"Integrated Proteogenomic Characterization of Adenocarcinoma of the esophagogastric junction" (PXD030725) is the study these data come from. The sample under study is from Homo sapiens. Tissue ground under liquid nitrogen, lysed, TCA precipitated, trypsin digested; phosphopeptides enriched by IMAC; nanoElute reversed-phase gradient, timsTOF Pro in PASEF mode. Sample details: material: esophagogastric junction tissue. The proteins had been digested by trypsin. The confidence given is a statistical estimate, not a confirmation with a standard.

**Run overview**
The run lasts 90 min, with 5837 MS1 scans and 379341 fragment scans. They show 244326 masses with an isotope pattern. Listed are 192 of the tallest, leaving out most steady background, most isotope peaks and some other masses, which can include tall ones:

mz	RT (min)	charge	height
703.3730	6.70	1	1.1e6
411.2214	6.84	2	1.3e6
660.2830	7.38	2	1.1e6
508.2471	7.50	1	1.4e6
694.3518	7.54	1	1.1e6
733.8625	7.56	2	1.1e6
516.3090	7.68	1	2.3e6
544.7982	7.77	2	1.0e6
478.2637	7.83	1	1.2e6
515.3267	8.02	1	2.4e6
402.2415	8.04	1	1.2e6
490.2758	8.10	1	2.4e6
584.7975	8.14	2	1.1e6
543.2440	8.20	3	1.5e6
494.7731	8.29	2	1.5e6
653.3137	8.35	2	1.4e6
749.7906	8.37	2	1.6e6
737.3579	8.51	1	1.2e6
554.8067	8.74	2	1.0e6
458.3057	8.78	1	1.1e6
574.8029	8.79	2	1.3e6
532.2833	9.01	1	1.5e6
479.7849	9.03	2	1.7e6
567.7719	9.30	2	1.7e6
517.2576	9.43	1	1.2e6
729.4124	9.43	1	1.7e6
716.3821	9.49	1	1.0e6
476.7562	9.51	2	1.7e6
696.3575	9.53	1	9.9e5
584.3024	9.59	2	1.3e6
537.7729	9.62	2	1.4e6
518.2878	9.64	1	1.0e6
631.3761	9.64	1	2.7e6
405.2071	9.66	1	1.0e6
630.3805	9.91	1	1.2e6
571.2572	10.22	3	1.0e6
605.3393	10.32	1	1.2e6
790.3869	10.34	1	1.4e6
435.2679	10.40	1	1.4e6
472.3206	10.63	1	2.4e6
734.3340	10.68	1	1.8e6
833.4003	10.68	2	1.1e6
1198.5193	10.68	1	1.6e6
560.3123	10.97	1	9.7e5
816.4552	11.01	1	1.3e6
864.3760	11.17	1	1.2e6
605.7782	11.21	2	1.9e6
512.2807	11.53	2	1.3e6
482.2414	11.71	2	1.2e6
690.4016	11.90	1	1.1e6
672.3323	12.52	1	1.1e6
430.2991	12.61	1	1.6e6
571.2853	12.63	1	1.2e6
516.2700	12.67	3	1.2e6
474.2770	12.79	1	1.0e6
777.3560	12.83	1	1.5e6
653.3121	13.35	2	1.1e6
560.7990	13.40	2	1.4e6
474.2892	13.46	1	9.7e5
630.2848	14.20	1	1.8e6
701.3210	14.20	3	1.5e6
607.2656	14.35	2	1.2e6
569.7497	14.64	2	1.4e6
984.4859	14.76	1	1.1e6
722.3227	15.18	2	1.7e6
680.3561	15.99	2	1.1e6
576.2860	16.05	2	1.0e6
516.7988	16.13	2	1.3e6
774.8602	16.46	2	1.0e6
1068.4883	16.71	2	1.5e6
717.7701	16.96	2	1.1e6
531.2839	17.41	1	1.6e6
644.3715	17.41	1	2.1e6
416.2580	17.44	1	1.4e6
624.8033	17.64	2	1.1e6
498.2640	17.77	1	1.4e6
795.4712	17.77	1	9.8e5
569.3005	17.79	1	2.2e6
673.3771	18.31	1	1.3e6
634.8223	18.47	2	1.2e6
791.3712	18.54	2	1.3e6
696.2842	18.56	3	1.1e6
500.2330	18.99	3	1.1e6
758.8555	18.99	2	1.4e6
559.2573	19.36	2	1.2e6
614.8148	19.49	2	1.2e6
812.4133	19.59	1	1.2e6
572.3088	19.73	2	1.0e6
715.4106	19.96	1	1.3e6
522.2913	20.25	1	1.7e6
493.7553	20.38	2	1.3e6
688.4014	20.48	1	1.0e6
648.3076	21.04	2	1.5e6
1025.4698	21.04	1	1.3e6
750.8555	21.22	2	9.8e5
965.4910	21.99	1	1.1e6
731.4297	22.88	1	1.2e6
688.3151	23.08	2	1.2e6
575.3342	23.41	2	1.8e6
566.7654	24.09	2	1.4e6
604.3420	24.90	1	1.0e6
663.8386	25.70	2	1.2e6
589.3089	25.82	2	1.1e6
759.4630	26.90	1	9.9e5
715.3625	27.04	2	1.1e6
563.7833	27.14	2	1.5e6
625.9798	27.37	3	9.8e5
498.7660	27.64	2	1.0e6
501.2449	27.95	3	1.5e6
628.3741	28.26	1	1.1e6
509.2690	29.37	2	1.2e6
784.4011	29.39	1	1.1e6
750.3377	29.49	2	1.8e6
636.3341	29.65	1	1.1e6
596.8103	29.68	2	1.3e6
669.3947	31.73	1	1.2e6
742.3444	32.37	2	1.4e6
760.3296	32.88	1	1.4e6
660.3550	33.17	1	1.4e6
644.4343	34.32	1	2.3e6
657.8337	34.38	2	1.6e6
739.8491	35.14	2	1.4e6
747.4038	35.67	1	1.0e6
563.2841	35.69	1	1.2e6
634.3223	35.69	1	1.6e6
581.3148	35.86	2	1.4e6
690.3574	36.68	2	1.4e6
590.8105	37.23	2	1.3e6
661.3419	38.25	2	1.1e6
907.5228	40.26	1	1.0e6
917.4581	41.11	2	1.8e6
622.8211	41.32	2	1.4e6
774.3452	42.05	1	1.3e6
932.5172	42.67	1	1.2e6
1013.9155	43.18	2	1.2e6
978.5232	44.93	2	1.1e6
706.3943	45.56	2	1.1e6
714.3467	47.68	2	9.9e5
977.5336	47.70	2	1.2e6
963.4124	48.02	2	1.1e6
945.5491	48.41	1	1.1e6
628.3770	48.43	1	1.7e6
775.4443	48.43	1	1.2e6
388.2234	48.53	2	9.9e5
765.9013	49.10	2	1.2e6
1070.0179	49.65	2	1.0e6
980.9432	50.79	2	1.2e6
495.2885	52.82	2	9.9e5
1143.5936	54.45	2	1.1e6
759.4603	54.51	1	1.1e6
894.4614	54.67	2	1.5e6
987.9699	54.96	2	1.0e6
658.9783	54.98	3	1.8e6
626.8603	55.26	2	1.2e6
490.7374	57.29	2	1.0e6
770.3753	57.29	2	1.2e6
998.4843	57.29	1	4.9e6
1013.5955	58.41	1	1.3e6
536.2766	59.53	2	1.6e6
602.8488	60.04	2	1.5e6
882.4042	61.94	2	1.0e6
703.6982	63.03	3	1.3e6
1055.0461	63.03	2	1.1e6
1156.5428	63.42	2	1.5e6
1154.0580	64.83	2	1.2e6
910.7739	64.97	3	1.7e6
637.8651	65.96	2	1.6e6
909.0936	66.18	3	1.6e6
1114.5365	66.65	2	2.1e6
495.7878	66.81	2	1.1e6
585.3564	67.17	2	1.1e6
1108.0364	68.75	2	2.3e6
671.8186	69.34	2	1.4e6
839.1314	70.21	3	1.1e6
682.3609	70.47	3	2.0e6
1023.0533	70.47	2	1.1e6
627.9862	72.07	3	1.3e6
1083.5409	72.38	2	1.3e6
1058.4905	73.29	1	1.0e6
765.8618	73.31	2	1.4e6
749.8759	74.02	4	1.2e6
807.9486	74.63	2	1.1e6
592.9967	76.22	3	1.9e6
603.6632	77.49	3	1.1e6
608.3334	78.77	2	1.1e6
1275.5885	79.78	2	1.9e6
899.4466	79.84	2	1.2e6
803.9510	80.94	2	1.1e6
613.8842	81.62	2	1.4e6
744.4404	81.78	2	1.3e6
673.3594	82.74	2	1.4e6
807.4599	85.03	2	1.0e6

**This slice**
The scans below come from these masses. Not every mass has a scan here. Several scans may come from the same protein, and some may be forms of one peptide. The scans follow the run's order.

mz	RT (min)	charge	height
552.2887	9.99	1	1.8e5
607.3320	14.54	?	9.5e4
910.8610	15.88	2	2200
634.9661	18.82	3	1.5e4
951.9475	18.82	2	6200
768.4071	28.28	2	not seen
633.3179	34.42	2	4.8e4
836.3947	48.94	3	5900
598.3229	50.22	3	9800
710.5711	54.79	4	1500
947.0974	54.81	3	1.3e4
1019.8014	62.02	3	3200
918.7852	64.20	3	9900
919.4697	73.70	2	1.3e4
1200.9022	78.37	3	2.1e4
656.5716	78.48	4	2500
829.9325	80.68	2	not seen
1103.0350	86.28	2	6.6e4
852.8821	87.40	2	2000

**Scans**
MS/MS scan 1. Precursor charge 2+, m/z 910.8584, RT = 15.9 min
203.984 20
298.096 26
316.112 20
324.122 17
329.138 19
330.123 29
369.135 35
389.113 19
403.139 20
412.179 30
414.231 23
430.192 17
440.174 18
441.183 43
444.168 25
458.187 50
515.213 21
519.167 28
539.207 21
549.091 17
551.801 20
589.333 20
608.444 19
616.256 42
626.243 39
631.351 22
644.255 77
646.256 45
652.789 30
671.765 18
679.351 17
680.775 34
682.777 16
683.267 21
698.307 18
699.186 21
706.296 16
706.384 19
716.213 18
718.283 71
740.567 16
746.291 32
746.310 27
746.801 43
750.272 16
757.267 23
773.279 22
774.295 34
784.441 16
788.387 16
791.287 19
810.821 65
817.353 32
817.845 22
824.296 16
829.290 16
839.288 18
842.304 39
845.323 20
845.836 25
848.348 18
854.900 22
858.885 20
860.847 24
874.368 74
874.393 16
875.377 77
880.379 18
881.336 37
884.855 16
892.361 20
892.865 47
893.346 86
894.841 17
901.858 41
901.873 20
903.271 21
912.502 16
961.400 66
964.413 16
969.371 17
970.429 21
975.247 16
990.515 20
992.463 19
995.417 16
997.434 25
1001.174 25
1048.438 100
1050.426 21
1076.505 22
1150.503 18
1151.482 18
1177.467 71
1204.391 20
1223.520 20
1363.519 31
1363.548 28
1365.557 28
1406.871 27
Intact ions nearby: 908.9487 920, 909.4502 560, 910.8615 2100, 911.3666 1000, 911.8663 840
Candidate: EAEGAGEESSGVDTMTHN 99%
From: Sorting nexin-4 (SNX4, O95219)
What each peak is:
  718.283 y6
  817.353 y7
  874.368 y8
  961.400 y9
  1048.438 y10
  1177.467 y11
  1363.548 y13
  746.310 y15^2+
  810.821 y16^2+
  458.187 b5
  515.213 b6
  644.255 b7
  369.135 b4-H2O
  440.174 b5-H2O
  626.243 b7-H2O
  842.304 b9-H2O
  430.192 a5
  616.256 a7
  901.858 p-H2O^2+
  316.112 internal-GEE
  875.377 y8 iso1

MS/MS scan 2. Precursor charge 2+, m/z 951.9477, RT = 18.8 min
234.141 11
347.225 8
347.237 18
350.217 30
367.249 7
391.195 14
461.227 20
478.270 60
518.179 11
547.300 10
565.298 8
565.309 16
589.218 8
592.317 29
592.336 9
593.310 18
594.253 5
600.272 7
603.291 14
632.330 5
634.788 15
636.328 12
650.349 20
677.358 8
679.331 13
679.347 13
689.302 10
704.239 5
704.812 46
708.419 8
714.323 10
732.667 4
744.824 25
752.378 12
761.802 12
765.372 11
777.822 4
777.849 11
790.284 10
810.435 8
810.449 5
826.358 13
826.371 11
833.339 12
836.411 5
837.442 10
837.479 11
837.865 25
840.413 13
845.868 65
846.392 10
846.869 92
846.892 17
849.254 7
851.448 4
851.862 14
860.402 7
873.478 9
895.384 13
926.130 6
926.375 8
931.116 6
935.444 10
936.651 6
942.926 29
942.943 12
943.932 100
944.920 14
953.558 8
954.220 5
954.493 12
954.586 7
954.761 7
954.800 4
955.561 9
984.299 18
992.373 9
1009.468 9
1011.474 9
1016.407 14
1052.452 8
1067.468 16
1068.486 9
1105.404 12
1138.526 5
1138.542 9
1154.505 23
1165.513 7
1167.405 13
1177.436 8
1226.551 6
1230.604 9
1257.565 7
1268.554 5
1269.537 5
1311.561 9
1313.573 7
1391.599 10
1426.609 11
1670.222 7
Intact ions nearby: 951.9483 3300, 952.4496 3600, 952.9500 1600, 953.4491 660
Candidate: LVHQNSASDDAEASMISK 99%
From: Cullin-1 (CUL1, Q13616)
What each peak is:
  234.141 y2
  347.225 y3
  565.298 y5
  636.328 y6
  765.372 y7
  836.411 y8
  1311.561 y13
  845.868 y16^2+
  895.384 y17^2+
  350.217 b3
  478.270 b4
  592.317 b5
  679.347 b6
  1067.468 b10
  826.371 b16-H2O^2+
  942.943 p-H2O^2+

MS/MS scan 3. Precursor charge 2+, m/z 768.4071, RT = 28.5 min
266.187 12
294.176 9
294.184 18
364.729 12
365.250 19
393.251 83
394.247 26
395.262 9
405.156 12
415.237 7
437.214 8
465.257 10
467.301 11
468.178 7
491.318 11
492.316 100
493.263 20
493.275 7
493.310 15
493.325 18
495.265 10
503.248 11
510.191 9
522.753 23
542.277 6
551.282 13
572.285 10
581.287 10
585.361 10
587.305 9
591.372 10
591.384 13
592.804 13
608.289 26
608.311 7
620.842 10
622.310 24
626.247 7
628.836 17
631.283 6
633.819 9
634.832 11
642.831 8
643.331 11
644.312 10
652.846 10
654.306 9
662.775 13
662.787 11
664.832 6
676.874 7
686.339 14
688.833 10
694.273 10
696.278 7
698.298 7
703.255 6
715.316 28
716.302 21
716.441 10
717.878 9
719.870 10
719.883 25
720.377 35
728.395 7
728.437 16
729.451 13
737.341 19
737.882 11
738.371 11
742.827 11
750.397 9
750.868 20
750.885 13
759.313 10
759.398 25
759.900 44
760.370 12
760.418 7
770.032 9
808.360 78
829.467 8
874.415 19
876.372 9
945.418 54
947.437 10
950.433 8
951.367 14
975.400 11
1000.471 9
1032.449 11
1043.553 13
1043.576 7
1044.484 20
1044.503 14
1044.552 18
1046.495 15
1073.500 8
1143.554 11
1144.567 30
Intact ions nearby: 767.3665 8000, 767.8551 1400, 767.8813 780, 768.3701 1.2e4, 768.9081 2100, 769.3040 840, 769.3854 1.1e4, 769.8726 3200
Candidate: unidentified

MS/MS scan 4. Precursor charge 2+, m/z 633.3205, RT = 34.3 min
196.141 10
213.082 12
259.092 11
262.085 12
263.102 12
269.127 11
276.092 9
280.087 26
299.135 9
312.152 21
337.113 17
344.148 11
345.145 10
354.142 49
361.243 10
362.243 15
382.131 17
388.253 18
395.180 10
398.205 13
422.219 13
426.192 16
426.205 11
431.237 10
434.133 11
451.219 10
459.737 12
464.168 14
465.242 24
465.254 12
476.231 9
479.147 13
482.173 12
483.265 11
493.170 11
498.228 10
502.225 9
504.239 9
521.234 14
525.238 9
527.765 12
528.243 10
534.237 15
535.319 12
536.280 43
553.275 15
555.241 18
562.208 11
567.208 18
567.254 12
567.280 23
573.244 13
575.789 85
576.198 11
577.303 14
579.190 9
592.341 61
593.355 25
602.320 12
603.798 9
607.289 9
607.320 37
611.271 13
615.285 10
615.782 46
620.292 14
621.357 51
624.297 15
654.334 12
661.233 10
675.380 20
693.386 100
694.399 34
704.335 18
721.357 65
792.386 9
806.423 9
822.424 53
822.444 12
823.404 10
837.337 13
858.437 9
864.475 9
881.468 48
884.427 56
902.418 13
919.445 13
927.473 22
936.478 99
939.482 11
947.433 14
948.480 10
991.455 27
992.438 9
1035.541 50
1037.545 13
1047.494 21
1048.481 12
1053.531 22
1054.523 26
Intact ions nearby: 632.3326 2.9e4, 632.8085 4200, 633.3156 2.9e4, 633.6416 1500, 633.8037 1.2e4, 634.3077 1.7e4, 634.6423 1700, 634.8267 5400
Candidate: ETVNETGFQLK 99%
From: Sorting nexin-4 (SNX4, O95219)
What each peak is:
  388.253 y3
  535.319 y4
  592.341 y5
  693.386 y6
  822.424 y7
  936.478 y8
  1035.541 y9
  573.244 b5
  675.380 y6-H2O
  919.445 y8-NH3
  459.737 y8-H2O^2+
  213.082 b2-H2O
  312.152 b3-H2O
  426.192 b4-H2O
  555.241 b5-H2O

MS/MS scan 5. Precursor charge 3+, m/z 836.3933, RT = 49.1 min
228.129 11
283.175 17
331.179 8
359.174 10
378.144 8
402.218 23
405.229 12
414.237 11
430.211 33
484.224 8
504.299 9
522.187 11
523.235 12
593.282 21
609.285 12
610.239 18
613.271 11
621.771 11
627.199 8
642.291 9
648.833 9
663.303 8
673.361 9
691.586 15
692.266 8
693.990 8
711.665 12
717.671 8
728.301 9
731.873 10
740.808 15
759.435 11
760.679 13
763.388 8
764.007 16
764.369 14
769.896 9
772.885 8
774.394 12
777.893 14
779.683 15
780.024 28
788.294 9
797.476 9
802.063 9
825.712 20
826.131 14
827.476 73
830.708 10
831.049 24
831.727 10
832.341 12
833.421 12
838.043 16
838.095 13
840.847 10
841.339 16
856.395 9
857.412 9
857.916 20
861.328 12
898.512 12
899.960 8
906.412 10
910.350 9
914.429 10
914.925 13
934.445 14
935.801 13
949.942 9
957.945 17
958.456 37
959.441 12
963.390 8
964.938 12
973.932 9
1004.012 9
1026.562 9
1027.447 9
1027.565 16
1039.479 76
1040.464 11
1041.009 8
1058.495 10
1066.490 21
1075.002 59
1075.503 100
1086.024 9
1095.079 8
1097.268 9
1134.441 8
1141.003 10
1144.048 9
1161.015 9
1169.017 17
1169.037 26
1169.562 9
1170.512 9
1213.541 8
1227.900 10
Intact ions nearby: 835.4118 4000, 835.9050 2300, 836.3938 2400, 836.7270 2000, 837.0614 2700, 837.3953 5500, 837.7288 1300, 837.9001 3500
Candidate: GLGMAYSNC[+57.0215]QHDFQAPYLLHGK 90%
From: MICOS complex subunit MIC10 (MICOS10, Q5TGZ0)
What each peak is:
  827.476 y7
  414.237 y7^2+
  898.512 y8
  1026.562 y9
  857.412 y14^2+
  914.429 y15^2+
  957.945 y16^2+
  1039.479 y17^2+
  1075.002 y18^2+
  760.679 y19^3+
  1169.037 y20^2+
  779.683 y20^3+
  359.174 b4
  430.211 b5
  840.847 b15^2+
  1027.447 b18^2+
  1066.490 y18-NH3^2+
  832.341 b15-NH3^2+
  331.179 a4
  402.218 a5
  830.708 p-NH3^3+
  780.024 y20^3+ iso1
  831.049 p-NH3^3+ iso1
  914.925 y15^2+ iso1
  1075.503 y18^2+ iso1

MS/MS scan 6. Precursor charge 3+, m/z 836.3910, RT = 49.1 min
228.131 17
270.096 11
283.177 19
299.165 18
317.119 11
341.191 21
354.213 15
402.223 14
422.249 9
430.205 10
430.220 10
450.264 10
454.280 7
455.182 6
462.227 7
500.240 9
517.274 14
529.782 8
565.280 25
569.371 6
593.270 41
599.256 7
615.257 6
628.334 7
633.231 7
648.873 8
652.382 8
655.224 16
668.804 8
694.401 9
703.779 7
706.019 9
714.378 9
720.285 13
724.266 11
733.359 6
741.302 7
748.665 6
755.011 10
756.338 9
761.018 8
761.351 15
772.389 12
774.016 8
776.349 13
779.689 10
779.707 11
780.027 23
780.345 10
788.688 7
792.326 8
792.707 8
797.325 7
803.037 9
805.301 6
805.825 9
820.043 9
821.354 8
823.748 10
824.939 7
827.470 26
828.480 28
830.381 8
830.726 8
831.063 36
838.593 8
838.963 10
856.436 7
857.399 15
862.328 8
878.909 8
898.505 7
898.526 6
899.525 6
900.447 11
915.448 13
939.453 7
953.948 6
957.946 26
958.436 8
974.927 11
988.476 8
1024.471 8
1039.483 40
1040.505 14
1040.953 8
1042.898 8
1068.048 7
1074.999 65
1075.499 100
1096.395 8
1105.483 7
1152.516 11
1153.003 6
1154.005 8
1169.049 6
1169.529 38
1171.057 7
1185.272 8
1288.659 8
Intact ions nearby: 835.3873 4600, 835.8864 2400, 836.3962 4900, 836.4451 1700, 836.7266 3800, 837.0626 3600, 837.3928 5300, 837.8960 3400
Same precursor as scan 5 and at about the same time. Shared peaks include scan 5's y7, y8, y14^2+, y16^2+, y17^2+, y18^2+, y20^2+ and y20^3+.
Candidate: GLGMAYSNC[+57.0215]QHDFQAPYLLHGK 99%
From: MICOS complex subunit MIC10 (MICOS10, Q5TGZ0)
What each peak is:
  341.191 y3
  454.280 y4
  827.470 y7
  898.505 y8
  1288.659 y11
  857.399 y14^2+
  957.946 y16^2+
  1039.483 y17^2+
  1074.999 y18^2+
  1169.049 y20^2+
  779.689 y20^3+
  228.131 b3
  430.205 b5
  593.270 b6
  741.302 b13^2+
  1152.516 b20^2+
  776.349 b8-H2O
  565.280 a6
  830.381 p-H2O^3+
  830.726 p-NH3^3+
  780.027 y20^3+ iso1
  828.480 y7 iso1
  1075.499 y18^2+ iso1

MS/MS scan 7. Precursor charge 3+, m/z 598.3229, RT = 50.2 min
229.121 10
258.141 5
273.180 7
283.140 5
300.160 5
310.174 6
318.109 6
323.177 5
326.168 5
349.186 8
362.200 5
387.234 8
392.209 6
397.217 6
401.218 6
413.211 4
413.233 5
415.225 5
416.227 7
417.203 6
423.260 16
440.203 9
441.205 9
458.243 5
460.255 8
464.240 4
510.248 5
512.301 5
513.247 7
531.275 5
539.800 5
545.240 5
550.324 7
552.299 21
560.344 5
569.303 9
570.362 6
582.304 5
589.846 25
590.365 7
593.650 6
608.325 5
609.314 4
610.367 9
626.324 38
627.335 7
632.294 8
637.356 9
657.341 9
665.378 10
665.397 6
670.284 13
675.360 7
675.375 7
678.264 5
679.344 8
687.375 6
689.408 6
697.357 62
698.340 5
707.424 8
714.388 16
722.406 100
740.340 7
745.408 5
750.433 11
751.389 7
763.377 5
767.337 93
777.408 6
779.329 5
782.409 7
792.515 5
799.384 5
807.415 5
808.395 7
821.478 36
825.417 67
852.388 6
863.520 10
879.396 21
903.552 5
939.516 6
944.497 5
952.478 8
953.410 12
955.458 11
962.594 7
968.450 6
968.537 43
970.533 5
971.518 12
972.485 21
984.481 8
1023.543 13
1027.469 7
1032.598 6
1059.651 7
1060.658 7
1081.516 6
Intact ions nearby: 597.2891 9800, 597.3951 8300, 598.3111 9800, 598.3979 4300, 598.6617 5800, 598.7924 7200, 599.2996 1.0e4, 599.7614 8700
Candidate: KGQTPGGAQFVGLELYK 99%
From: Cullin-1 (CUL1, Q13616)
What each peak is:
  310.174 y2
  423.260 y3
  552.299 y4
  665.378 y5
  722.406 y6
  821.478 y7
  968.537 y8
  415.225 b4
  569.303 b6
  626.324 b7
  697.357 b8
  349.186 b8^2+
  825.417 b9
  413.211 b9^2+
  972.485 b10
  539.800 y9-H2O^2+
  397.217 b4-H2O
  608.325 b7-H2O
  679.344 b8-H2O
  807.415 b9-H2O
  808.395 b9-NH3
  955.458 b10-NH3
  387.234 a4
  283.140 internal-PGGA

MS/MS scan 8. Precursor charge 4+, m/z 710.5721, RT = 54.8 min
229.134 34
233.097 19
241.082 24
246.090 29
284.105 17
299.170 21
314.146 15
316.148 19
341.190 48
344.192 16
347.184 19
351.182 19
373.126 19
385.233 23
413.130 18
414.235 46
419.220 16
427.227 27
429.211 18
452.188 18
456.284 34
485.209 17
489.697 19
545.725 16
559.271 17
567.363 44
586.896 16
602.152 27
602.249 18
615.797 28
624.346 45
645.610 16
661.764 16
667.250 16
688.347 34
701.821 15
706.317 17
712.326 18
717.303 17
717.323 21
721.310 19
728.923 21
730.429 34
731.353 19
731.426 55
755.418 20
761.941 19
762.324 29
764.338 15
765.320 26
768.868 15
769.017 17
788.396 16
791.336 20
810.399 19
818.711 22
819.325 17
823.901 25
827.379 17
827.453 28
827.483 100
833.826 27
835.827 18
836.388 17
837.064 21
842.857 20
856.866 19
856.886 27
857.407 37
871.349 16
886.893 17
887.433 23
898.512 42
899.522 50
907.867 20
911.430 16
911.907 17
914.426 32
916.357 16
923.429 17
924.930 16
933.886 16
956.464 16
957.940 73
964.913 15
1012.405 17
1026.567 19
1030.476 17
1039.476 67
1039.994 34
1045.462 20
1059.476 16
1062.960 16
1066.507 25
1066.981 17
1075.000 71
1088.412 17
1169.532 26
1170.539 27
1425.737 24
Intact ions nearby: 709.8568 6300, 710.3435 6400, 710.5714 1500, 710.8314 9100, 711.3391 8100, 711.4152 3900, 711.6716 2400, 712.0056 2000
Against scan 5, the neutral mass is about 332.10 Da heavier. The peaks in common include scan 5's y7^2+, y8, y9, y14^2+, y15^2+, y16^2+, y17^2+ and y18^2+. Shifted by that mass: that scan's b5 to 762.324 (b9 here).
Candidate: GSGMGLGMAYSNC[+57.0215]QHDFQAPYLLHGK 99%
From: MICOS complex subunit MIC10 (MICOS10, Q5TGZ0)
What each peak is:
  341.190 y3
  567.363 y5
  730.429 y6
  827.483 y7
  414.235 y7^2+
  898.512 y8
  1026.567 y9
  1425.737 y12
  857.407 y14^2+
  914.426 y15^2+
  957.940 y16^2+
  1039.476 y17^2+
  1075.000 y18^2+
  836.388 y22^3+
  762.324 b9
  1012.405 b11
  833.826 b16^2+
  1030.476 y17-H2O^2+
  1066.507 y18-NH3^2+
  485.209 b6-H2O
  706.317 p-NH3^4+
  246.090 internal-GMG
  624.346 internal-PYLLH

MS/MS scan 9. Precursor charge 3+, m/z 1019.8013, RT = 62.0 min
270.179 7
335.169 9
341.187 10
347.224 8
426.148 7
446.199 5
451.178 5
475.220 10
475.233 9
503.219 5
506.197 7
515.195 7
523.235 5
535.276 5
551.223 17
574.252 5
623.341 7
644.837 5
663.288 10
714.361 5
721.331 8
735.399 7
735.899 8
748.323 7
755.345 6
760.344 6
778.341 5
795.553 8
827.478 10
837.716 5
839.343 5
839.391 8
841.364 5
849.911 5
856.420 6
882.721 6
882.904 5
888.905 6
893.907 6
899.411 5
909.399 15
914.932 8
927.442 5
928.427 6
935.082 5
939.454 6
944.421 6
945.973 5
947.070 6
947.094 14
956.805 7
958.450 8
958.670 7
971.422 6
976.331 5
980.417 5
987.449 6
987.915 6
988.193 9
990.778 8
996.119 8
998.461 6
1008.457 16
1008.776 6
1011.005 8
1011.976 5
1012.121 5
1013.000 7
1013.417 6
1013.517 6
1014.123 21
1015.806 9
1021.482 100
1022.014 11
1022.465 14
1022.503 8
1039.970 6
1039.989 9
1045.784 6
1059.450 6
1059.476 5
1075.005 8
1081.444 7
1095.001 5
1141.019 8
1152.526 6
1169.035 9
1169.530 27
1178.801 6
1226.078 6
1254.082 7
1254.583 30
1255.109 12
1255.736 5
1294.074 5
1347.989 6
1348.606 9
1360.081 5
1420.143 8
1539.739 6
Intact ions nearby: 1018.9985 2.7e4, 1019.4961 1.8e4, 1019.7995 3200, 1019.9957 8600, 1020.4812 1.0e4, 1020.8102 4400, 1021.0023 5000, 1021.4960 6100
Relative to scan 8, the neutral mass is about 218.12 Da heavier. The peaks in common include scan 8's y3, y7 and y18^2+.
Candidate: AFGSGMGLGMAYSNC[+57.0215]QHDFQAPYLLHGK 75%
From: MICOS complex subunit MIC10 (MICOS10, Q5TGZ0), if the peptide is right
What each peak is:
  341.187 y3
  827.478 y7
  644.837 y11^2+
  1075.005 y18^2+
  1169.035 y20^2+
  1254.082 y22^2+
  1420.143 y26^2+
  947.094 y26^3+
  996.119 y27^3+
  551.223 b6
  721.331 b8
  778.341 b9
  909.399 b10
  980.417 b11
  760.344 b9-H2O
  523.235 a6
  1014.123 p-NH3^3+

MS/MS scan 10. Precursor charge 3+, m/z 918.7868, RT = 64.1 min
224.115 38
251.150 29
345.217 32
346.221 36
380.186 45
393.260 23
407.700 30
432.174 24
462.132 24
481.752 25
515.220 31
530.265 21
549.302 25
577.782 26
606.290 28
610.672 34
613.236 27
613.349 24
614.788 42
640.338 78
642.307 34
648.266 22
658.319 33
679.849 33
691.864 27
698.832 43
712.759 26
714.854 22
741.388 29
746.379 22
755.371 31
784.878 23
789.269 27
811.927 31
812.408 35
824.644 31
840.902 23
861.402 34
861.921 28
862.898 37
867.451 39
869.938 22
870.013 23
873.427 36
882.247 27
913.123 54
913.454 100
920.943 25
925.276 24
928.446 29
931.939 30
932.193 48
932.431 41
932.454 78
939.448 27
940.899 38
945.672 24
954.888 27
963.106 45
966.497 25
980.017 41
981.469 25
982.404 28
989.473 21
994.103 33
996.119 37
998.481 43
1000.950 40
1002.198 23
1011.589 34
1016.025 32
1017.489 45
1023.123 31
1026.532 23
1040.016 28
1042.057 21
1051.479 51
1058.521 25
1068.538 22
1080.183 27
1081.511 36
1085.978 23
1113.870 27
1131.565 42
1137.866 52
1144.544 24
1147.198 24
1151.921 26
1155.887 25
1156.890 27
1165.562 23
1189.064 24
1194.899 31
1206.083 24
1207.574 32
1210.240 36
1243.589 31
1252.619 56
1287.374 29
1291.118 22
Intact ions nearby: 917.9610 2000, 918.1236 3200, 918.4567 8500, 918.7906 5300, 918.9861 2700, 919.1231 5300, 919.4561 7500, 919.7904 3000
Candidate: HLEIFHTEFQNLLDADKNEDLGR 99%
From: Cullin-1 (CUL1, Q13616)
What each peak is:
  345.217 y3
  1017.489 y9
  679.849 y12^2+
  989.473 y17^2+
  1131.565 y19^2+
  1252.619 y21^2+
  251.150 b2
  380.186 b3
  640.338 b5
  577.782 b9^2+
  698.832 b11^2+
  755.371 b12^2+
  811.927 b13^2+
  1026.532 b17^2+
  407.700 y7-NH3^2+
  928.446 y8-H2O
  614.788 y11-NH3^2+
  1243.589 y21-H2O^2+
  746.379 b12-H2O^2+
  913.123 p-NH3^3+
  515.220 internal-FHTE
  913.454 p-NH3^3+ iso1

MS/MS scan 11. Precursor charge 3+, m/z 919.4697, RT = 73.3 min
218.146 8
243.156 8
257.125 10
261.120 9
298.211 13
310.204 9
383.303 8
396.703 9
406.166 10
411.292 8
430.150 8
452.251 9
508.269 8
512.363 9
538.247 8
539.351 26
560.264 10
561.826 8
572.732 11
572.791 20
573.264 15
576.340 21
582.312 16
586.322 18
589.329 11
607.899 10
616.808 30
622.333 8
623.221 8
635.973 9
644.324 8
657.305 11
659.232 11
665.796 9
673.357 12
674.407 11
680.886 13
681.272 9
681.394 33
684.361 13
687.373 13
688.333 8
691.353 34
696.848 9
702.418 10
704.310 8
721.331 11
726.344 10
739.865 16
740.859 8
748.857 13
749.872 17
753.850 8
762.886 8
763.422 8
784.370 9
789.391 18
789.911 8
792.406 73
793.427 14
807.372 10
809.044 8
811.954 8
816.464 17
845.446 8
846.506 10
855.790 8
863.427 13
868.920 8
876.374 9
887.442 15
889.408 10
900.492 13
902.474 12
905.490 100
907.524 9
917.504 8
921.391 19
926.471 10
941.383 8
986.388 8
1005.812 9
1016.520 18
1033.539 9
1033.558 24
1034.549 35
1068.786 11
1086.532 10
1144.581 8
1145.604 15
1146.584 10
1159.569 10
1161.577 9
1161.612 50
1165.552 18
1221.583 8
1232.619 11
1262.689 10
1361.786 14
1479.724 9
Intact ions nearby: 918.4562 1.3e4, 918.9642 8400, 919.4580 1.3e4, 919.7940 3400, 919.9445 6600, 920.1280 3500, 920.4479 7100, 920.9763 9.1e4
Candidate: AILLQYNTEDAYTVQQLTDSTQIK 99%
From: Cullin-1 (CUL1, Q13616)
What each peak is:
  576.340 y5
  691.353 y6
  792.406 y7
  396.703 y7^2+
  905.490 y8
  1033.558 y9
  1161.612 y10
  762.886 y13^2+
  298.211 b3
  411.292 b4
  539.351 b5
  702.418 b6
  816.464 b7
  917.504 b8
  1161.577 b10
  1232.619 b11
  673.357 y6-H2O
  1016.520 y9-NH3
  508.269 y9-H2O^2+
  1144.581 y10-NH3
  572.791 y10-NH3^2+
  622.333 y11-NH3^2+
  789.911 y14-NH3^2+
  1221.583 y21-NH3^2+
  900.492 b8-NH3
  1479.724 b13-NH3
  383.303 a4

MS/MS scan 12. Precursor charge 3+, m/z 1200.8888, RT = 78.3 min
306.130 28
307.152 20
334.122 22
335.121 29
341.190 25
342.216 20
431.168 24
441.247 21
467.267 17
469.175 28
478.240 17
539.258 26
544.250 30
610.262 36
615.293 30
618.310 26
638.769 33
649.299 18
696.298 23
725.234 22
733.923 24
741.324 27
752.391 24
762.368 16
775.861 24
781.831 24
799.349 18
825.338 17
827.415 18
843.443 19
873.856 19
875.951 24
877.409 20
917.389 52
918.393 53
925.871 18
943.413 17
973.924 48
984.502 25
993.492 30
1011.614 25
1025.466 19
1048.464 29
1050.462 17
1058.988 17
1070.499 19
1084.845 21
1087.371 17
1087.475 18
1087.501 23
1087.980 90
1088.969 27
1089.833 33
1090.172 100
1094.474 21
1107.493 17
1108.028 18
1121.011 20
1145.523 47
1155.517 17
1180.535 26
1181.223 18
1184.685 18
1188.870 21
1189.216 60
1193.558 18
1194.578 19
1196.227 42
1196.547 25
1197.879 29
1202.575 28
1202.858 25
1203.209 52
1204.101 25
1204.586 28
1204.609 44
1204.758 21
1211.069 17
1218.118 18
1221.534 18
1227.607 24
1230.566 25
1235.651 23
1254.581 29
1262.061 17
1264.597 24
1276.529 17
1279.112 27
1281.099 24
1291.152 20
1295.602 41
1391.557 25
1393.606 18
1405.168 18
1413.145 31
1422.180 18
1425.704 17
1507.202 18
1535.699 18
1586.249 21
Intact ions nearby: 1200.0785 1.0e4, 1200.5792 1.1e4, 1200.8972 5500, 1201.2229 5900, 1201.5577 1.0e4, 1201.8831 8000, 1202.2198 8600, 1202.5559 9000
Candidate: M[+15.9949]WPLAFGSGMGLGMAYSNC[+57.0215]QHDFQAPYLLHGK 90%
From: MICOS complex subunit MIC10 (MICOS10, Q5TGZ0)
What each peak is:
  341.190 y3
  1425.704 y12
  1089.833 y30^3+
  334.122 b2
  431.168 b3
  544.250 b4
  615.293 b5
  762.368 b6
  1094.474 b10
  1264.597 b12
  441.247 y8-NH3^2+
  1087.501 b11-CH4SO
  306.130 a2
  1090.172 y30^3+ iso1

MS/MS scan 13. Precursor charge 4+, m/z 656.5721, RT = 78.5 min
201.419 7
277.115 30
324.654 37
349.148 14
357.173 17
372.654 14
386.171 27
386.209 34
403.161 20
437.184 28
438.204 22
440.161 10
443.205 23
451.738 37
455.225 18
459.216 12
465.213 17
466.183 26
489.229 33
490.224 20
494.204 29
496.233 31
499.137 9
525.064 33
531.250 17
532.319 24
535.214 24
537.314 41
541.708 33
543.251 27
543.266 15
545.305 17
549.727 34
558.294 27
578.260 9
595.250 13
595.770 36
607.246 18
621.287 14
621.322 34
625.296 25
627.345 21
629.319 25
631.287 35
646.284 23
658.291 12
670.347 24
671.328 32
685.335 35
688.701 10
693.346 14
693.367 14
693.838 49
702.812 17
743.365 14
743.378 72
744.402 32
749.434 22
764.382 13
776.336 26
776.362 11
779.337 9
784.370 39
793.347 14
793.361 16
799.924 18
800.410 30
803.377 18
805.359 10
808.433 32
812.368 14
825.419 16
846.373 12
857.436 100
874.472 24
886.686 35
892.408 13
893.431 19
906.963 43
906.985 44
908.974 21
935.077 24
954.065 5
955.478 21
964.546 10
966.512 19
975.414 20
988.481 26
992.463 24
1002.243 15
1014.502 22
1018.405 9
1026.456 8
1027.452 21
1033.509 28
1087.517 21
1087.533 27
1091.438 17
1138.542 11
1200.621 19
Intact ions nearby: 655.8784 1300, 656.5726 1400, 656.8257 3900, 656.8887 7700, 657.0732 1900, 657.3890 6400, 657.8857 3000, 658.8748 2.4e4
Candidate: LGEGGFSYVDLVEGLHDGHFYALK 90%
From: Serine/threonine-protein kinase 16 (STK16, O75716)
What each peak is:
  1087.533 y9
  1200.621 y10
  629.319 y11^2+
  693.838 y12^2+
  743.378 y13^2+
  799.924 y14^2+
  857.436 y15^2+
  906.963 y16^2+
  988.481 y17^2+
  357.173 b4
  1138.542 b11
  685.335 y12-NH3^2+
  543.251 b6-H2O
  793.347 b8-H2O
  892.408 b9-H2O
  349.148 internal-GGFS

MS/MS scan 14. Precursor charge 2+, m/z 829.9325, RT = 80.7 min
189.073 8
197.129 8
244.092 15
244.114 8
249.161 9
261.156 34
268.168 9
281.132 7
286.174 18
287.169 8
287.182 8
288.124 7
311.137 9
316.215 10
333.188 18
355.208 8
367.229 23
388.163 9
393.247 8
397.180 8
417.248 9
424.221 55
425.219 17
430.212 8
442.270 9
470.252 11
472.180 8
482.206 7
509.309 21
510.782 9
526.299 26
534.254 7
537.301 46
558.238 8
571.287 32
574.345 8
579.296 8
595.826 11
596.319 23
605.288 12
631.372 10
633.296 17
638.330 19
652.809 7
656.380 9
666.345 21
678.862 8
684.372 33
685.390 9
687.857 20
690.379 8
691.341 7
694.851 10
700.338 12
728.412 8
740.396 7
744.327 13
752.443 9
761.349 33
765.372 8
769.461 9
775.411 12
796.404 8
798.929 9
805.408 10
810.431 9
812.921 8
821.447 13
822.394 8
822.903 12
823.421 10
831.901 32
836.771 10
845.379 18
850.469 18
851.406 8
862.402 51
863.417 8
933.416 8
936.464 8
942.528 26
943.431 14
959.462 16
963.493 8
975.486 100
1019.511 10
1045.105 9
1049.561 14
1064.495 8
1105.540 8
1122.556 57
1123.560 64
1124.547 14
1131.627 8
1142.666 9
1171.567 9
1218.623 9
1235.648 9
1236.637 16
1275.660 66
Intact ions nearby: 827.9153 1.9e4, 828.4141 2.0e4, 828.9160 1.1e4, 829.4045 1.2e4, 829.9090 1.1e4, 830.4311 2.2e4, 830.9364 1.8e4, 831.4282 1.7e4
Candidate: IFYLFLTQEGNWK 99%
From: Sorting nexin-4 (SNX4, O95219)
What each peak is:
  333.188 y2
  633.296 y5
  761.349 y6
  862.402 y7
  975.486 y8
  1122.556 y9
  1235.648 y10
  261.156 b2
  424.221 b3
  537.301 b4
  684.372 b5
  430.212 y3-NH3
  744.327 y6-NH3
  845.379 y7-NH3
  1105.540 y9-NH3
  1218.623 y10-NH3
  691.341 y11-NH3^2+
  509.309 a4
  656.380 a5
  571.287 internal-FYLF
  1123.560 y9 iso1

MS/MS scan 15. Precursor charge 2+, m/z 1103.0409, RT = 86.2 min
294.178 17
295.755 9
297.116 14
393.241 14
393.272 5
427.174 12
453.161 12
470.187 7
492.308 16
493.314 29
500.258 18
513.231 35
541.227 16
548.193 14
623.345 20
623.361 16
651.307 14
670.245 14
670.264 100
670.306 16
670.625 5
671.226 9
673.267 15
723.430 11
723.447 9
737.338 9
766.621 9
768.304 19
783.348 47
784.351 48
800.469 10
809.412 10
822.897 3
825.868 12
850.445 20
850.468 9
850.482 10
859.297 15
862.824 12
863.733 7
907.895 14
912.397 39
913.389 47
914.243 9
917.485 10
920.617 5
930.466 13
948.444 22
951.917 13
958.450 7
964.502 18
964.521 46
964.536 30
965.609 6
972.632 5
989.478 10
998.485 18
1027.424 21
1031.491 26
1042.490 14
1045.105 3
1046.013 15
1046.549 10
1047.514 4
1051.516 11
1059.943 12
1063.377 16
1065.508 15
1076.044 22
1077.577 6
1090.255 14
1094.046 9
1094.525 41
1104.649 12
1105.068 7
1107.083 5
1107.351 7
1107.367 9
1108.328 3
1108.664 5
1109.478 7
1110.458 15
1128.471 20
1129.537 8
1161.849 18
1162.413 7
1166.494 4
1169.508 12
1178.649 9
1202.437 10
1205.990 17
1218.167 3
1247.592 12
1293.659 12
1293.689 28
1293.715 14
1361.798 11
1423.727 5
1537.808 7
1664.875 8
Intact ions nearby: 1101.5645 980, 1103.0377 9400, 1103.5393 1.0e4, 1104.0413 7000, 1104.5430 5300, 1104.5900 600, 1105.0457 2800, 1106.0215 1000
Candidate: NPEEAELEDTLNQVMVVFK 99%
From: Cullin-1 (CUL1, Q13616)
What each peak is:
  294.178 y2
  623.361 y5
  850.482 y7
  964.521 y8
  1178.649 y10
  1293.689 y11
  1664.875 y14
  1046.013 y18^2+
  470.187 b4
  541.227 b5
  670.264 b6
  783.348 b7
  912.397 b8
  1027.424 b9
  1128.471 b10
  453.161 b4-NH3
  1110.458 b10-H2O
  513.231 a5
  1094.046 p-H2O^2+
  1094.525 p-NH3^2+

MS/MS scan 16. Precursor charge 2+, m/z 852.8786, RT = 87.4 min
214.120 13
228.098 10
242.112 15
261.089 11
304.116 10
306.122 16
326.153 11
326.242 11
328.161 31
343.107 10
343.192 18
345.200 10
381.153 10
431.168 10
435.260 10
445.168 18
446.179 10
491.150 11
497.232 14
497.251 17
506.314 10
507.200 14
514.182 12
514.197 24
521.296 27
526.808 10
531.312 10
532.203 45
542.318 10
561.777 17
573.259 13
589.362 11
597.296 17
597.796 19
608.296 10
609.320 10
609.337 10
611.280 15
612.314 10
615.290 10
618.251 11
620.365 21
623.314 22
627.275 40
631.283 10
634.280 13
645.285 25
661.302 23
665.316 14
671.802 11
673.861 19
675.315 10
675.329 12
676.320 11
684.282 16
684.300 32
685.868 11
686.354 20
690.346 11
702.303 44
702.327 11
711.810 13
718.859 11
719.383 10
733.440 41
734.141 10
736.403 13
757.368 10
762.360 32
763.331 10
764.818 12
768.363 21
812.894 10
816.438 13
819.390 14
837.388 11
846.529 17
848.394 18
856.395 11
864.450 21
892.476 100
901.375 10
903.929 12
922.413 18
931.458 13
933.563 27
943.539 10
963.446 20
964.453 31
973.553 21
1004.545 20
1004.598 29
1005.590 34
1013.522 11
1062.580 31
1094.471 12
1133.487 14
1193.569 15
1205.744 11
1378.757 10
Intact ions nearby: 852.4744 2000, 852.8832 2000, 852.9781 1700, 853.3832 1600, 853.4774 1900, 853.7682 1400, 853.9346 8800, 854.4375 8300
Candidate: M[+15.9949]WPLAFGSGMGLGMAY 35%; else MW[+15.9949]PLAFGSGMGLGMAY 20%; else MWP[+15.9949]LAFGSGMGLGMAY 5%
The fragments leave the site open.
From: MICOS complex subunit MIC10 (MICOS10, Q5TGZ0), if the peptide is right
What each peak is (best match):
  611.280 y6
  431.168 b3
  615.290 b5
  762.360 b6
  819.390 b7
  963.446 b9
  1094.471 b10
  1133.487 b11-H2O
  306.122 a2

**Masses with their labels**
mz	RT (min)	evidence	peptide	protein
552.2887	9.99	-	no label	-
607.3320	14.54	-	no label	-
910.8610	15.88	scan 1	EAEGAGEESSGVDTMTHN	SNX4
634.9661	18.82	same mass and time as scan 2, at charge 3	LVHQNSASDDAEASMISK	CUL1
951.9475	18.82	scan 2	LVHQNSASDDAEASMISK	CUL1
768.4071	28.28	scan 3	no label	-
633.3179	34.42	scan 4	ETVNETGFQLK	SNX4
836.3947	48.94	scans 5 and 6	GLGMAYSNC[+57.0215]QHDFQAPYLLHGK	MICOS10
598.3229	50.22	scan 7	KGQTPGGAQFVGLELYK	CUL1
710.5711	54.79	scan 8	GSGMGLGMAYSNC[+57.0215]QHDFQAPYLLHGK	MICOS10
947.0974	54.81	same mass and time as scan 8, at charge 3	GSGMGLGMAYSNC[+57.0215]QHDFQAPYLLHGK	MICOS10
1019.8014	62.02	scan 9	AFGSGMGLGMAYSNC[+57.0215]QHDFQAPYLLHGK (uncertain)	MICOS10, if the peptide is right
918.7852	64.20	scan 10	HLEIFHTEFQNLLDADKNEDLGR	CUL1
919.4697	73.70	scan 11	AILLQYNTEDAYTVQQLTDSTQIK	CUL1
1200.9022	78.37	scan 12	M[+15.9949]WPLAFGSGMGLGMAYSNC[+57.0215]QHDFQAPYLLHGK	MICOS10
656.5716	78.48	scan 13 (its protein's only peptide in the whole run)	LGEGGFSYVDLVEGLHDGHFYALK	STK16 (rests on one peptide)
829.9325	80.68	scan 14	IFYLFLTQEGNWK	SNX4
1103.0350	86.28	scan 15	NPEEAELEDTLNQVMVVFK	CUL1
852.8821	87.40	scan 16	M[+15.9949]WPLAFGSGMGLGMAY (only a guess)	MICOS10, if the peptide is right

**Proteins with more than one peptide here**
- Scans 1, 4 and 14: 3 peptides of Sorting nexin-4 (SNX4, O95219). These scans cover residues 34-51 and 176-199 of its 450 residues.
- Scans 2, 7, 10, 11 and 15: 5 peptides of Cullin-1 (CUL1, Q13616). These scans cover residues 74-90, 299-321, 436-454, 474-491 and 609-632 of its 776 residues.
- Scans 5, 6, 8 and 12: 3 peptides of MICOS complex subunit MIC10 (MICOS10, Q5TGZ0). These scans cover residues 40-71 of its 78 residues. Scans 9 and 16 may belong here too.